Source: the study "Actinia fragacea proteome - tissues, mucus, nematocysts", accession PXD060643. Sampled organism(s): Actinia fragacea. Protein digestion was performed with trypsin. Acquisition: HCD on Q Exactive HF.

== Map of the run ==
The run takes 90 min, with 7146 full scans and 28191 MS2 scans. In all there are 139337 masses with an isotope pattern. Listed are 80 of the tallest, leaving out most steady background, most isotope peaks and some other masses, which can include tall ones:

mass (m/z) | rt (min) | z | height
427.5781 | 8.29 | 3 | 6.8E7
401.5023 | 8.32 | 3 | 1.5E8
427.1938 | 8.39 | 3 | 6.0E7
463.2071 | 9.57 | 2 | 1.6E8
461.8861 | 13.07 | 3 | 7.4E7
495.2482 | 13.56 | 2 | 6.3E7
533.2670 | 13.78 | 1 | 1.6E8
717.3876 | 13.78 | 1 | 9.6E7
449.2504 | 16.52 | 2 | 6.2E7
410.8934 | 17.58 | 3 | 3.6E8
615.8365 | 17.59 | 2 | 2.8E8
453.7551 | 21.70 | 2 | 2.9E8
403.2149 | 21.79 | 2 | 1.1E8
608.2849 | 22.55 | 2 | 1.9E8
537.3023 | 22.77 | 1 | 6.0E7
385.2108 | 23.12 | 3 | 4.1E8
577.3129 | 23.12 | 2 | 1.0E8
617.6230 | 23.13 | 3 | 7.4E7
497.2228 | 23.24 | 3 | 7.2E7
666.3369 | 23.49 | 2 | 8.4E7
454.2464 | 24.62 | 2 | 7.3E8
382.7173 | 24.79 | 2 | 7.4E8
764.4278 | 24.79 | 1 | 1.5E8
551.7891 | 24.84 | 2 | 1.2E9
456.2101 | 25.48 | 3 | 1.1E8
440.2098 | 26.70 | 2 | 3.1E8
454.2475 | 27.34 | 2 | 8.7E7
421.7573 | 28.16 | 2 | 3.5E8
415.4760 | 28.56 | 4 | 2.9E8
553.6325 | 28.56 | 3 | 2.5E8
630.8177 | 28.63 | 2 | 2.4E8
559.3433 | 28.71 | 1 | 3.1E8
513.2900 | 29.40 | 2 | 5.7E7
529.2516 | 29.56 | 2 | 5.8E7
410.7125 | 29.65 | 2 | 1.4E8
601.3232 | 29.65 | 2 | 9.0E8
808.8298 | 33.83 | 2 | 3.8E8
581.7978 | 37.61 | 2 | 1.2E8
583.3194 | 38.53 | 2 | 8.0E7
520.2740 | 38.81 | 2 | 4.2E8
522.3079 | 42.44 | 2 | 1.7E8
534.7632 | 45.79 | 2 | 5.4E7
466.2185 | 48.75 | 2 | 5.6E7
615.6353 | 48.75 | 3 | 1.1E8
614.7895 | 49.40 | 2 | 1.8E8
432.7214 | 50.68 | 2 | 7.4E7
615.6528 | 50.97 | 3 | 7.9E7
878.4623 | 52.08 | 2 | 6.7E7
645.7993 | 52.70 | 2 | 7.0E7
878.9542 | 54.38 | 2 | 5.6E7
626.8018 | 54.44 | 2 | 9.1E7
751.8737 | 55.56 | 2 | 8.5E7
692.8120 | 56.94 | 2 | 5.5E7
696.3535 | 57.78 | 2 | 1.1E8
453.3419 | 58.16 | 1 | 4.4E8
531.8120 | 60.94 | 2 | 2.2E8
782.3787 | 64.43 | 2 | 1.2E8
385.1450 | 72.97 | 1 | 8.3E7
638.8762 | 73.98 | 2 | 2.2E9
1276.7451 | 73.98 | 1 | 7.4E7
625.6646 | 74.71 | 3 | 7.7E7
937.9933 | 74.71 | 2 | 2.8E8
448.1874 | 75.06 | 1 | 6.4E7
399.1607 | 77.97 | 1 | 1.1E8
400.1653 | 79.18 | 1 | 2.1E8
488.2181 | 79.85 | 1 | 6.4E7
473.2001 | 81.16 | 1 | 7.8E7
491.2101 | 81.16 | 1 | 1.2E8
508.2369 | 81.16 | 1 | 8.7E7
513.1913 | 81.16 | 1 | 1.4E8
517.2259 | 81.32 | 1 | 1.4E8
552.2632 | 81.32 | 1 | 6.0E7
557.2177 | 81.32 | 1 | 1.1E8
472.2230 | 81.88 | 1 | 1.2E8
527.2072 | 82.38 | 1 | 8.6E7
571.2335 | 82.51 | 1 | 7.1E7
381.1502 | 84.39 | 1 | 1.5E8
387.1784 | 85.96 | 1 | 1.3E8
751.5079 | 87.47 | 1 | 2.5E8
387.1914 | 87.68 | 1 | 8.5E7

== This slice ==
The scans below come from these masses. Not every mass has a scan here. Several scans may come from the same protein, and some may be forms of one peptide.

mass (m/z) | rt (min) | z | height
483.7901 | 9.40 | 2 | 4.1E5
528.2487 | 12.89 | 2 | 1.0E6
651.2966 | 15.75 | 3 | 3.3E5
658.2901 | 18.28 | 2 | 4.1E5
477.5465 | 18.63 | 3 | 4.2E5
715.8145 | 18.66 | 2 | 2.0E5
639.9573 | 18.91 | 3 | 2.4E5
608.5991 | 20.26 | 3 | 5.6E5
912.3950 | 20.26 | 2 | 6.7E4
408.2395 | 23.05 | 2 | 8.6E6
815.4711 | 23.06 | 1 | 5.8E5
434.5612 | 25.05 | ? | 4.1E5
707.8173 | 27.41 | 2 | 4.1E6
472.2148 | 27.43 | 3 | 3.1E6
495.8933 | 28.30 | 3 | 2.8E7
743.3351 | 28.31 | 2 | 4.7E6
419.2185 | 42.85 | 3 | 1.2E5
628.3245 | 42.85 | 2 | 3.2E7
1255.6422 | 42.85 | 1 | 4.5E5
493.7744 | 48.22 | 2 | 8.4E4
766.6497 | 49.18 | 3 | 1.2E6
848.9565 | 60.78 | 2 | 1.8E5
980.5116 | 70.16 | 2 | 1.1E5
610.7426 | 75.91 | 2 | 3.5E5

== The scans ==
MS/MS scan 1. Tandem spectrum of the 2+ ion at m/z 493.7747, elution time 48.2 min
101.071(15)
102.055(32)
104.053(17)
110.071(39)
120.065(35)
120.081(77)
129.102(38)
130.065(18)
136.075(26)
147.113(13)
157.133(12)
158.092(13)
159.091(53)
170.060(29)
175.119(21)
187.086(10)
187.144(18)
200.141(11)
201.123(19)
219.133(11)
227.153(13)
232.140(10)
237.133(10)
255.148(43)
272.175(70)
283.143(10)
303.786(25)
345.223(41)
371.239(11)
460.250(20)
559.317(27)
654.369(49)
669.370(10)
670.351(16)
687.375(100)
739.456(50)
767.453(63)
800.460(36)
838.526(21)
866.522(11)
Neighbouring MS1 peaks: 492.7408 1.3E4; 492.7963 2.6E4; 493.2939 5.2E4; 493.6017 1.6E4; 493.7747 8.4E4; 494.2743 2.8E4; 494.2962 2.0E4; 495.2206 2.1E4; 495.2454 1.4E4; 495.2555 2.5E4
What it could be: {"WIQVDIGR": "98%"}
Source protein: Uncharacterized protein LOC116298543 (LOC116298543, A0A6P8ICS9, Actinia tenebrosa)
Peaks accounted for: 101.071: imm. Q, 158.092: y1-17, 159.091: imm. W, 175.119: y1, 232.140: y2, 272.175: a2, 345.223: y3, 460.250: y4, 559.317: y5, 669.370: y6-18, 670.351: y6-17, 687.375: y6, 800.460: y7

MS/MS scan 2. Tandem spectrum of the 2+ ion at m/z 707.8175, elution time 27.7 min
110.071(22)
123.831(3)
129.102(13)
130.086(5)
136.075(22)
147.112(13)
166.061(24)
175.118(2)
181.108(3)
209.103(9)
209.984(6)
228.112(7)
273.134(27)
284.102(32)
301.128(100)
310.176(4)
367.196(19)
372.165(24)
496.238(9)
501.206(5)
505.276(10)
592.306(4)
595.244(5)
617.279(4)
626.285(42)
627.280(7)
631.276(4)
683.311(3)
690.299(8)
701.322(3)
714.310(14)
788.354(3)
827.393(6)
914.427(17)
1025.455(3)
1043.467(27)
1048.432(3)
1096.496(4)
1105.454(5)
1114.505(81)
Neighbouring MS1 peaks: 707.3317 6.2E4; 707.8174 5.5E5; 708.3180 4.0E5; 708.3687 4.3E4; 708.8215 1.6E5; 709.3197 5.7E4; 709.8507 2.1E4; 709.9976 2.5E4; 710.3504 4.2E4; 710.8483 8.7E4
What it could be: {"YHAESISMEGYK": "99%"}
Source protein: Cysteine and glycine-rich protein 1-like (LOC116306377, A0A6P8IYN5, Actinia tenebrosa)
Peaks accounted for: 110.071: imm. H, 129.102: y1-18, 130.086: y1-17, 136.075: imm. Y, 147.112: y1, 181.108: HA-28 internal, 209.103: HA internal, 273.134: a2, 301.128: b2, 310.176: y2, 367.196: y3, 372.165: b3, 496.238: y4, 501.206: b4, 617.279: y11-18^2, 626.285: y11^2, 627.280: y5, 683.311: b6-18, 701.322: b6, 714.310: y6, 788.354: b7, 827.393: y7, 914.427: y8, 1025.455: y9-18, 1043.467: y9, 1048.432: b9, 1096.496: y10-18, 1105.454: b10, 1114.505: y10

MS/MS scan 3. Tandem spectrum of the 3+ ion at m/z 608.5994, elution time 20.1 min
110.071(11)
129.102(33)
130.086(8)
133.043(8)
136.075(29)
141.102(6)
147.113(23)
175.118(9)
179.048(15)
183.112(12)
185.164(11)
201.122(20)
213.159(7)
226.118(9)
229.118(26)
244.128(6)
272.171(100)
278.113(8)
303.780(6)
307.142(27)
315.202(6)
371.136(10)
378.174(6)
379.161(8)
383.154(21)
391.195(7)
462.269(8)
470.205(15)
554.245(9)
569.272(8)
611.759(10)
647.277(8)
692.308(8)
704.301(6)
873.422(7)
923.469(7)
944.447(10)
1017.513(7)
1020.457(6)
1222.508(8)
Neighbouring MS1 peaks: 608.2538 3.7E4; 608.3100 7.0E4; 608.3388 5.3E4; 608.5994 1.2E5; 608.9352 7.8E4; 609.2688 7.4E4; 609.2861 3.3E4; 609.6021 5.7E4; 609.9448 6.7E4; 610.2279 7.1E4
What it could be: {"LDSTNANSHEGEVYC[+57.0215]K": "99%"}
Source protein: Cysteine and glycine-rich protein 1-like (LOC116306377, A0A6P8IYN5, Actinia tenebrosa)
Peaks accounted for: 110.071: imm. H, 129.102: y1-18, 130.086: y1-17, 133.043: imm. C(cam), 136.075: imm. Y, 147.113: y1, 201.122: a2, 229.118: b2, 307.142: y2, 378.174: y6^2, 470.205: y3, 569.272: y4, 611.759: y10^2, 647.277: y11^2, 704.301: y12^2, 1222.508: y10

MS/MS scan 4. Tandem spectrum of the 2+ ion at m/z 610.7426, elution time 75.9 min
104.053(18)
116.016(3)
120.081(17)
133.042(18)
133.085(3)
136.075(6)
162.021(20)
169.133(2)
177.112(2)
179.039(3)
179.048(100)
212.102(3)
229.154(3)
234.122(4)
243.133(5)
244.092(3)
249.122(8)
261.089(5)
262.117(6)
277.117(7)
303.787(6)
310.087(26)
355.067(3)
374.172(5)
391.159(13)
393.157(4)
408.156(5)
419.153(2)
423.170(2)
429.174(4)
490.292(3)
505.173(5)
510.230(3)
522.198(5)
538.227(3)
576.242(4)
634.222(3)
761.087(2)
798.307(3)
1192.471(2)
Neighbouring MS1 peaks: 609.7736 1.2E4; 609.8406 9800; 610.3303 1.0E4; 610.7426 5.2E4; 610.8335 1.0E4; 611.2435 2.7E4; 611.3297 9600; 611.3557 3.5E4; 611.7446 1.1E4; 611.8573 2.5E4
What it could be: no reliable match

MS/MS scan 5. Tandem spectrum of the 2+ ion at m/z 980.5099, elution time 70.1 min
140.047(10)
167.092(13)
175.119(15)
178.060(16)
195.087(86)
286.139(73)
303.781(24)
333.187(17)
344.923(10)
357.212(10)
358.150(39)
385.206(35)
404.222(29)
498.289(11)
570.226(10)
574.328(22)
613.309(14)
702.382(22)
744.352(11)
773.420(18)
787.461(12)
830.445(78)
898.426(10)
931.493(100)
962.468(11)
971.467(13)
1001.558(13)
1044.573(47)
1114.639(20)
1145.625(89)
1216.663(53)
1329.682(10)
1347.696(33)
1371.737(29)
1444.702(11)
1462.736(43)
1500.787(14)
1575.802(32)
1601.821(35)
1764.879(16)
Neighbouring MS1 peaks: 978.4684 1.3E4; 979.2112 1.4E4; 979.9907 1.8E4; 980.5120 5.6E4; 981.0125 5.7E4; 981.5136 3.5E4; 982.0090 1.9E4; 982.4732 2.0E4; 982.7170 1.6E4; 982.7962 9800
What it could be: {"ADVVLDMATLTGAQGIATGR": "99%"}
Source protein: Probable aminopeptidase NPEPL1 (LOC116306163, A0A6P8IY42, Actinia tenebrosa)
Peaks accounted for: 175.119: y1, 286.139: b3, 333.187: y3, 357.212: a4, 385.206: b4, 404.222: y4, 498.289: b5, 574.328: y6, 613.309: b6, 702.382: y7, 744.352: b7, 773.420: y8, 830.445: y9, 898.426: b9-18, 931.493: y10, 1044.573: y11, 1145.625: y12, 1216.663: y13, 1329.682: y14-18, 1347.696: y14, 1444.702: y15-18, 1462.736: y15, 1575.802: y16
Further peaks fit a co-eluting peptide: GHYTEGAELVDSVLDVVR (2+, m/z 979.99): 195.087: b2, 358.150: b3, 787.461: y7, 1001.558: y9, 1114.639: y10, 1371.737: y13, 1500.787: y14, 1601.821: y15

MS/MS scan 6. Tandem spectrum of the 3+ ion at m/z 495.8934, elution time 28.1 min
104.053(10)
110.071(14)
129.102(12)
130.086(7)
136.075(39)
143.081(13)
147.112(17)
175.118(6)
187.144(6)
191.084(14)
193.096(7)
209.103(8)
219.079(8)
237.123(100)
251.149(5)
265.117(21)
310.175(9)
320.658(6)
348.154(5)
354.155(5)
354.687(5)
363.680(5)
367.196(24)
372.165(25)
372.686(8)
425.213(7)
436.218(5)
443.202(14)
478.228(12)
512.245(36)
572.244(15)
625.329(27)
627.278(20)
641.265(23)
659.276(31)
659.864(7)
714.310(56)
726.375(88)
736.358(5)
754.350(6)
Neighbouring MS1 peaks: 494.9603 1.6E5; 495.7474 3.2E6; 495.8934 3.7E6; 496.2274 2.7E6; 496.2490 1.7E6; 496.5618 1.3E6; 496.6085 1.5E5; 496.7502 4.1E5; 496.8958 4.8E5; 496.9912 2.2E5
Compared with scan 2, the neutral mass is about 71.04 Da heavier. The peaks in common include that scan's y1, y2, y3, y5 and y6. Shifted by that mass: that scan's b2 to 372.165 (b3 here), b3 to 443.202 (b4 here), b4 to 572.244 (b5 here).
What it could be: {"AYHAESISMEGYK": "99%"}
Source protein: Cysteine and glycine-rich protein 1-like (LOC116306377, A0A6P8IYN5, Actinia tenebrosa)
Peaks accounted for: 104.053: imm. M, 110.071: imm. H, 129.102: y1-18, 130.086: y1-17, 136.075: imm. Y, 147.112: y1, 191.084: SM-28 internal, 209.103: HA internal, 219.079: SM internal, 310.175: y2, 354.155: b3-18, 367.196: y3, 372.165: b3, 443.202: b4, 478.228: y4-18, 572.244: b5, 627.278: y5, 641.265: b6-18, 659.276: b6, 714.310: y6, 754.350: b7-18

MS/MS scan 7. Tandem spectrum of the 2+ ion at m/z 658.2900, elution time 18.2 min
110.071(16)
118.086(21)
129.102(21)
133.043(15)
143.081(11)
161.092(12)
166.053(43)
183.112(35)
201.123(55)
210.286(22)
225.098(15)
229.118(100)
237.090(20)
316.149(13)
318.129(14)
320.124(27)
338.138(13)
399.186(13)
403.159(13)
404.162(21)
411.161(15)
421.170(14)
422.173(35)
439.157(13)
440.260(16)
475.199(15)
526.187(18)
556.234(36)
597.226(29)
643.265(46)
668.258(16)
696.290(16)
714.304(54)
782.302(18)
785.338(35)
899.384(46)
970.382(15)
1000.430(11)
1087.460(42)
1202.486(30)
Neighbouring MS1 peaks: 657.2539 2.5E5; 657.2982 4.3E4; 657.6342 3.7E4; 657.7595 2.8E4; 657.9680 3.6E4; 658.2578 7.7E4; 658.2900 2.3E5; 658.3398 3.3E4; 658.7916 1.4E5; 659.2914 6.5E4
What it could be: {"LDSTNAASHDGEV": "99%"}
Source protein: Cysteine and glycine-rich protein 1-like (LOC116306377, A0A6P8IYN5, Actinia tenebrosa)
Peaks accounted for: 110.071: imm. H, 118.086: y1, 143.081: AA internal, 201.123: a2, 225.098: SH internal, 229.118: b2, 316.149: b3, 399.186: b4-18, 411.161: ASHD internal, 439.157: HDGE internal, 556.234: y5, 643.265: y6, 696.290: y7-18, 714.304: y7, 785.338: y8, 899.384: y9, 1000.430: y10, 1087.460: y11, 1202.486: y12

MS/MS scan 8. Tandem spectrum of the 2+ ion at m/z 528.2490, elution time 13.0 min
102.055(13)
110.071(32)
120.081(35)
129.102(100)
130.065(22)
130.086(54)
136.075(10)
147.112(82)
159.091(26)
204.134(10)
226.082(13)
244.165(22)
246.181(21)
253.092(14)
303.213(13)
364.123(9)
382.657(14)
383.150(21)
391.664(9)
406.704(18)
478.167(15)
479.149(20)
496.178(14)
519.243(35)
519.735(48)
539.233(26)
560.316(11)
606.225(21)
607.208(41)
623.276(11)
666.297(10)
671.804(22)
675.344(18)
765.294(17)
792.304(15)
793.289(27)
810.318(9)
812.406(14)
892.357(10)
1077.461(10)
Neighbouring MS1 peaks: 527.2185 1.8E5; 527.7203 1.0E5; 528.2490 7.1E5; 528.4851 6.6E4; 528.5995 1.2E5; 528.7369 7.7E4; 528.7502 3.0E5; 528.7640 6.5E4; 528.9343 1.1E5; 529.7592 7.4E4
What it could be: {"QDHDQWVK": "99%"}
Source protein: a variant or close relative of Uncharacterized protein LOC116298543 (LOC116298543, A0A6P8ICS9, Actinia tenebrosa)
Peaks accounted for: 110.071: imm. H, 129.102: y1-18, 130.086: y1-17, 147.112: y1, 159.091: imm. W, 226.082: b2-18, 246.181: y2, 253.092: DH internal, 364.123: b3-17, 406.704: y6^2, 478.167: b4-18, 479.149: b4-17, 496.178: b4, 519.243: prec-18^2, 519.735: prec-17^2, 560.316: y4, 606.225: b5-18, 607.208: b5-17, 675.344: y5, 792.304: b6-18, 793.289: b6-17, 810.318: b6, 812.406: y6, 892.357: b7-17

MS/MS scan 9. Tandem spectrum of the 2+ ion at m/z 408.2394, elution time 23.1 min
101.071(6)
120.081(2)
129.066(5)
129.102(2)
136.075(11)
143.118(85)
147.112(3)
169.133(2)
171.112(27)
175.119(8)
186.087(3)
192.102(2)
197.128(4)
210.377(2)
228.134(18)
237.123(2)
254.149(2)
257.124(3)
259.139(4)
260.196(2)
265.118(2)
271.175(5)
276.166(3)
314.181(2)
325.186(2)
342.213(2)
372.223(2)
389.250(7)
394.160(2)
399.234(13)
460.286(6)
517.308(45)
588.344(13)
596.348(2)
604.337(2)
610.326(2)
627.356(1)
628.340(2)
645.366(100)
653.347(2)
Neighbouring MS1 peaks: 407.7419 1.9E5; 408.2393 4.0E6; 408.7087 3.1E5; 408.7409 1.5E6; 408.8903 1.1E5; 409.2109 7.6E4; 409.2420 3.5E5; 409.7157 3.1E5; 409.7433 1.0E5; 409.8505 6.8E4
What it could be: {"GLGAGALTR": "99%"}
Source protein: Cysteine and glycine-rich protein 1-like (LOC116306377, A0A6P8IYN5, Actinia tenebrosa)
Peaks accounted for: 101.071: GA-28 internal, 129.066: GA internal, 143.118: a2, 171.112: b2, 175.119: y1, 186.087: GAG internal, 228.134: b3, 257.124: GAGA internal, 259.139: y2-17, 276.166: y2, 314.181: y7-18^2, 372.223: y3-17, 389.250: y3, 399.234: prec-18^2, 460.286: y4, 517.308: y5, 588.344: y6, 627.356: y7-18, 628.340: y7-17, 645.366: y7

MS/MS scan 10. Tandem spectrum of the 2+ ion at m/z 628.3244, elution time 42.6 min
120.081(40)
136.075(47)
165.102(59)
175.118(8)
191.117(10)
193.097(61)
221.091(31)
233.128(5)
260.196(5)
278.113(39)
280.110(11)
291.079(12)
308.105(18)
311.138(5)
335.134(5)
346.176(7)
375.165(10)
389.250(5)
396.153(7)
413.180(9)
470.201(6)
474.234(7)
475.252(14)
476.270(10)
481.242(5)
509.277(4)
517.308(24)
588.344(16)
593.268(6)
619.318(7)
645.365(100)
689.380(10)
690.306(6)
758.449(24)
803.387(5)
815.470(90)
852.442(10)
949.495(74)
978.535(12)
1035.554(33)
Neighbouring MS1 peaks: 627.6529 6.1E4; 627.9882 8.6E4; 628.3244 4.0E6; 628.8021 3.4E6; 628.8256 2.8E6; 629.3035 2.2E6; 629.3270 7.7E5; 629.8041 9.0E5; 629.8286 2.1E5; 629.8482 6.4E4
Against scan 9, the neutral mass is about 440.17 Da heavier. Recurring here: that scan's y1, y3, y5, y6 and y7.
What it could be: {"GYGYGLGAGALTR": "99%"}
Source protein: Cysteine and glycine-rich protein 1-like (LOC116306377, A0A6P8IYN5, Actinia tenebrosa)
Peaks accounted for: 136.075: imm. Y, 175.118: y1, 193.097: a2, 221.091: b2, 278.113: b3, 389.250: y3, 509.277: y11-18^2, 517.308: y5, 588.344: y6, 593.268: b6-18, 619.318: prec-18^2, 645.365: y7, 758.449: y8, 815.470: y9, 978.535: y10, 1035.554: y11

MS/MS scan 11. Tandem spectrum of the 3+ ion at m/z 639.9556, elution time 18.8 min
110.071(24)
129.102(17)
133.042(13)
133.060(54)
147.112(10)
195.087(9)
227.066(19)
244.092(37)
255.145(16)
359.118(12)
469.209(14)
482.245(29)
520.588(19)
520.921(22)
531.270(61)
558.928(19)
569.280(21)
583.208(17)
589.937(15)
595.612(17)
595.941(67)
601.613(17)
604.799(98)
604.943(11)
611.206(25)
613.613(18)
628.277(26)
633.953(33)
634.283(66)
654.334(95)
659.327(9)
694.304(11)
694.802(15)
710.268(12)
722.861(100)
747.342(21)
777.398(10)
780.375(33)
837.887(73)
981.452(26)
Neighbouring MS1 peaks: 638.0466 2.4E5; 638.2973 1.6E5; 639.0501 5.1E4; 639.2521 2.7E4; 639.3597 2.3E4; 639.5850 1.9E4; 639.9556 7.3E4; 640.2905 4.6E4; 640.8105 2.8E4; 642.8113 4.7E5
What it could be: {"DQDDHVARPHTDVC[+57.0215]PR": "99%"}
Source protein: Cysteine and glycine-rich protein 1-like (LOC116306377, A0A6P8IYN5, Actinia tenebrosa)
Peaks accounted for: 110.071: imm. H, 133.042: imm. C(cam), 227.066: b2-17, 244.092: b2, 255.145: y2-17, 359.118: b3, 469.209: b8^2, 520.588: y13^3, 520.921: y13^3 isotope, 531.270: y4, 558.928: y14^3, 569.280: y9^2, 583.208: a5, 601.613: y15^3, 604.799: y10^2, 611.206: b5, 633.953: prec-18^3, 634.283: prec-17^3, 654.334: y11^2, 694.304: b12^2, 694.802: b12^2 isotope, 710.268: b6, 722.861: y12^2, 747.342: y6, 780.375: y13^2, 837.887: y14^2, 981.452: y8

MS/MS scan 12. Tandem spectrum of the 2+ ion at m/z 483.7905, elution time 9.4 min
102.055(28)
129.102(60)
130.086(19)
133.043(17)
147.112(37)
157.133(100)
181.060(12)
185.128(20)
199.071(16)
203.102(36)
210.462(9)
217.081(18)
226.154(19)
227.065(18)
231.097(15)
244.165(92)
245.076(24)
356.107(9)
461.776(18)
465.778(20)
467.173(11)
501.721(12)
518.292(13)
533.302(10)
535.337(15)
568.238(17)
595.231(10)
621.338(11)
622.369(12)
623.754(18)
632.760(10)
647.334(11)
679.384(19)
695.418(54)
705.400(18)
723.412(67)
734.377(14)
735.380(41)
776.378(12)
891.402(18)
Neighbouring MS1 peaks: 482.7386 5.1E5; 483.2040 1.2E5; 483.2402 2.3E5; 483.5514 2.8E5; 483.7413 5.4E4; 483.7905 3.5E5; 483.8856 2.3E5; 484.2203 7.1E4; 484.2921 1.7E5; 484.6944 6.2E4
What it could be: {"RPLPASTPK": "99%"}
Source protein: Nucleoplasmin-like protein ANO39 isoform X1 (LOC116292269, A0A6P8HKJ5, Actinia tenebrosa)
Peaks accounted for: 129.102: y1-18, 130.086: y1-17, 147.112: y1, 226.154: y2-18, 244.165: y2, 535.337: b5, 622.369: b6, 695.418: a7, 705.400: b7-18, 723.412: b7
Further peaks fit a co-eluting peptide: ALEDEDEENKEK (3+, m/z 483.55): 185.128: b2, 518.292: y4, 647.334: y5, 776.378: y6, 891.402: y7

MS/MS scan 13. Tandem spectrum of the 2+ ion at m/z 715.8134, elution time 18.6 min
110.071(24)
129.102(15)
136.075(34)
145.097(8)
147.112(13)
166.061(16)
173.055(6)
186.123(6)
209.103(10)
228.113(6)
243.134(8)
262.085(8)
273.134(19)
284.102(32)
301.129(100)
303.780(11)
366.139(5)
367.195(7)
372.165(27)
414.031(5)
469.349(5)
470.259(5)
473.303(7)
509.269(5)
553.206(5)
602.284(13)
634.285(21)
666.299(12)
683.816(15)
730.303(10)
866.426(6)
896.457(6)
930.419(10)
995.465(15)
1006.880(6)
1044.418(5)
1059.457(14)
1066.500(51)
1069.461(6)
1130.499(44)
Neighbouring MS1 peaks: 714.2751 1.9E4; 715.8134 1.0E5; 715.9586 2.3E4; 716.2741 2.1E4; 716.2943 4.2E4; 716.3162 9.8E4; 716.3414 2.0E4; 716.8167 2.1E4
Against scan 2, the neutral mass is about 15.99 Da heavier. The peaks in common include that scan's b2, b3, y1 and y3. Shifted by that mass, divided by the ion's charge: scan 2's y6 to 730.303, y8 to 930.419, y9 to 1059.457, y10 to 1130.499, y11^2 to 634.285.
What it could be: {"YHAESISM[+15.9949]EGYK": "99%"}
Source protein: Cysteine and glycine-rich protein 1-like (LOC116306377, A0A6P8IYN5, Actinia tenebrosa)
Peaks accounted for: 110.071: imm. H, 129.102: y1-18, 136.075: imm. Y, 147.112: y1, 209.103: HA internal, 273.134: a2, 301.129: b2, 367.195: y3, 372.165: b3, 602.284: y11-64^2, 634.285: y11^2, 683.816: prec-64^2, 730.303: y6, 866.426: y8-64, 930.419: y8, 995.465: y9-64, 1059.457: y9, 1066.500: y10-64, 1130.499: y10

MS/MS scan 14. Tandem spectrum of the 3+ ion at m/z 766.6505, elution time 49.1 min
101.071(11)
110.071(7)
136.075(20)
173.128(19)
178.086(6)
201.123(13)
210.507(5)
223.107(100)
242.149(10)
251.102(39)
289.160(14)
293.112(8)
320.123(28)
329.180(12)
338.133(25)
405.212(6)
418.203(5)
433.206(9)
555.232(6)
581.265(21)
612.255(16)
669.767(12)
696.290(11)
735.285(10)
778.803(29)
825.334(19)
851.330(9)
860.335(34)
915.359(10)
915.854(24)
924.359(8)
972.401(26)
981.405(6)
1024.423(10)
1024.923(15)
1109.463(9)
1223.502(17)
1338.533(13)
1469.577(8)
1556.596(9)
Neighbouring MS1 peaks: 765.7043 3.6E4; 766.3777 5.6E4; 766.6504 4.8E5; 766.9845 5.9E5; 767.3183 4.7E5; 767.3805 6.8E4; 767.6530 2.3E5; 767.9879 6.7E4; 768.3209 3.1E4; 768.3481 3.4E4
What it could be: {"TYAVQYSM[+15.9949]DGGHFEDYQ[+0.9840]GGR": "90%"}
Source protein: Uncharacterized protein LOC116298543 (LOC116298543, A0A6P8ICS9, Actinia tenebrosa)
Peaks accounted for: 101.071: imm. Q, 110.071: imm. H, 136.075: imm. Y, 289.160: y3, 418.203: y4, 555.232: y9^2, 581.265: y5, 612.255: y11^2, 669.767: y12^2, 696.290: y6, 825.334: y7, 972.401: y8, 1109.463: y9, 1223.502: y11, 1338.533: y12

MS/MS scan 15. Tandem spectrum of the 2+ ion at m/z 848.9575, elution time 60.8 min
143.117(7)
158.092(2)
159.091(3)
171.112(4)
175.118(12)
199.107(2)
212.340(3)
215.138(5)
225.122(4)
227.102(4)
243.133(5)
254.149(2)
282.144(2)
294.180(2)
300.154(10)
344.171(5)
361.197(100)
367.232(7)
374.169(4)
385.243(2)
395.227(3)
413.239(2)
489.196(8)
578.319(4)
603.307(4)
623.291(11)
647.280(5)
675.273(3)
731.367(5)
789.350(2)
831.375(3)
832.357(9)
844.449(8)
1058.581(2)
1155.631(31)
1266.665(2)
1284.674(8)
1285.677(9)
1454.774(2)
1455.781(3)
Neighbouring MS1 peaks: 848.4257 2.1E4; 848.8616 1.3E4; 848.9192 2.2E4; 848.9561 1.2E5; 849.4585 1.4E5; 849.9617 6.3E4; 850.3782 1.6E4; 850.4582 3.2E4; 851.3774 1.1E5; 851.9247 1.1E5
What it could be: {"ELGIEPTIIQGEELR": "99%"}
Source protein: Probable aminopeptidase NPEPL1 (LOC116306163, A0A6P8IY42, Actinia tenebrosa)
Peaks accounted for: 158.092: y1-17, 175.118: y1, 215.138: a2, 225.122: b2-18, 243.133: b2, 282.144: b3-18, 300.154: b3, 385.243: a4, 395.227: b4-18, 413.239: b4, 578.319: y10^2, 603.307: y5, 731.367: y6, 844.449: y7, 1058.581: y9, 1155.631: y10, 1266.665: y11-18, 1284.674: y11, 1285.677: y11 isotope, 1454.774: y13, 1455.781: y13 isotope

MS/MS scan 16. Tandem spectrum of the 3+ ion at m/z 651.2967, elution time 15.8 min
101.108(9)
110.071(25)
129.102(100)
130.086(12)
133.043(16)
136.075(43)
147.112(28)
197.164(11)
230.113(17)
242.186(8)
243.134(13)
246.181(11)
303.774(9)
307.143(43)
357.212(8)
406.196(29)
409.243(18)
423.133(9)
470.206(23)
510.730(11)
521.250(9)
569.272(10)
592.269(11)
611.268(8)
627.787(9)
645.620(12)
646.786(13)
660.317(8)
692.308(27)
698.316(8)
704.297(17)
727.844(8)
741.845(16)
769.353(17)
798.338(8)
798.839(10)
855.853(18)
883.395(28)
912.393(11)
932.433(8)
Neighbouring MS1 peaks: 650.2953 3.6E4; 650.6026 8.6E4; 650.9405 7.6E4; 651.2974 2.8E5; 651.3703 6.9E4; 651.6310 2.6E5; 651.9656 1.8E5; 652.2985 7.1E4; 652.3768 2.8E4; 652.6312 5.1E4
Against scan 3, this peptide measures about 128.09 Da heavier. Recurring here: that scan's y1, y2, y3, y4 and y12^2. Moved by the same mass: that scan's b2 to 357.212 (b3 here).
What it could be: {"KLDSTNANSHEGEVYC[+57.0215]K": "99%"}
Source protein: Cysteine and glycine-rich protein 1-like (LOC116306377, A0A6P8IYN5, Actinia tenebrosa)
Peaks accounted for: 101.108: a1, 110.071: imm. H, 129.102: y1-18, 130.086: y1-17, 133.043: imm. C(cam), 136.075: imm. Y, 147.112: y1, 242.186: b2, 307.143: y2, 357.212: b3, 470.206: y3, 569.272: y4, 627.787: b12^2, 645.620: prec-17^3, 692.308: b13^2, 698.316: y5, 704.297: y12^2, 741.845: b14^2, 798.338: y14^2, 798.839: y14^2 isotope, 855.853: y15^2, 912.393: y16^2

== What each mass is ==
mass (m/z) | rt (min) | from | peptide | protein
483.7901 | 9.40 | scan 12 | RPLPASTPK | Nucleoplasmin-like protein ANO39 isoform X1 (A0A6P8HKJ5)
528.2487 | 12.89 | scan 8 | QDHDQWVK | a variant or close relative of Uncharacterized protein LOC116298543 (A0A6P8ICS9)
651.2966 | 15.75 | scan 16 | KLDSTNANSHEGEVYC[+57.0215]K | Cysteine and glycine-rich protein 1-like (A0A6P8IYN5)
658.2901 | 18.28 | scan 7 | LDSTNAASHDGEV | Cysteine and glycine-rich protein 1-like (A0A6P8IYN5)
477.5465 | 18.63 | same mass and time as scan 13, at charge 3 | YHAESISM[+15.9949]EGYK | Cysteine and glycine-rich protein 1-like (A0A6P8IYN5)
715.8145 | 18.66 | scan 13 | YHAESISM[+15.9949]EGYK | Cysteine and glycine-rich protein 1-like (A0A6P8IYN5)
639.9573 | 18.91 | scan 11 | DQDDHVARPHTDVC[+57.0215]PR | Cysteine and glycine-rich protein 1-like (A0A6P8IYN5)
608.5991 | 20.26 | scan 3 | LDSTNANSHEGEVYC[+57.0215]K | Cysteine and glycine-rich protein 1-like (A0A6P8IYN5)
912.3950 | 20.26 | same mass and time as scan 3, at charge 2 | LDSTNANSHEGEVYC[+57.0215]K | Cysteine and glycine-rich protein 1-like (A0A6P8IYN5)
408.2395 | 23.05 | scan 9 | GLGAGALTR | Cysteine and glycine-rich protein 1-like (A0A6P8IYN5)
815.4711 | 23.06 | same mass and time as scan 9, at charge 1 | GLGAGALTR | Cysteine and glycine-rich protein 1-like (A0A6P8IYN5)
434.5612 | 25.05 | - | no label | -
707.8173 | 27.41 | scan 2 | YHAESISMEGYK | Cysteine and glycine-rich protein 1-like (A0A6P8IYN5)
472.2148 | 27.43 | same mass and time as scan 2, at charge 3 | YHAESISMEGYK | Cysteine and glycine-rich protein 1-like (A0A6P8IYN5)
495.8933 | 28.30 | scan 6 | AYHAESISMEGYK | Cysteine and glycine-rich protein 1-like (A0A6P8IYN5)
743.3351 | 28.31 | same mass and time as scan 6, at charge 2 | AYHAESISMEGYK | Cysteine and glycine-rich protein 1-like (A0A6P8IYN5)
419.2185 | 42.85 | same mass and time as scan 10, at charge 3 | GYGYGLGAGALTR | Cysteine and glycine-rich protein 1-like (A0A6P8IYN5)
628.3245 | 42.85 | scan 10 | GYGYGLGAGALTR | Cysteine and glycine-rich protein 1-like (A0A6P8IYN5)
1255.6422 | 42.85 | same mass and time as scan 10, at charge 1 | GYGYGLGAGALTR | Cysteine and glycine-rich protein 1-like (A0A6P8IYN5)
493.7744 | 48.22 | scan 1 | WIQVDIGR | Uncharacterized protein LOC116298543 (A0A6P8ICS9)
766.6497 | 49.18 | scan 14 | TYAVQYSM[+15.9949]DGGHFEDYQ[+0.9840]GGR | Uncharacterized protein LOC116298543 (A0A6P8ICS9)
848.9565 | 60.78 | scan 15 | ELGIEPTIIQGEELR | Probable aminopeptidase NPEPL1 (A0A6P8IY42)
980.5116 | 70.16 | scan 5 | ADVVLDMATLTGAQGIATGR | Probable aminopeptidase NPEPL1 (A0A6P8IY42)
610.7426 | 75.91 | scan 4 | no label | -

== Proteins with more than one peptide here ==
- Scans 1, 8 and 14: 3 peptides of Uncharacterized protein LOC116298543 (LOC116298543, A0A6P8ICS9, Actinia tenebrosa) or of its close relatives.
- Scans 2, 3, 6, 7, 9, 10, 11, 13 and 16: 8 peptides of Cysteine and glycine-rich protein 1-like (LOC116306377, A0A6P8IYN5, Actinia tenebrosa). These scans cover residues 3-18, 50-62, 76-88, 156-168 and 182-198 of its 223 residues.
- Scans 5 and 15: 2 peptides of Probable aminopeptidase NPEPL1 (LOC116306163, A0A6P8IY42, Actinia tenebrosa). These scans cover residues 201-215 and 356-375 of its 503 residues.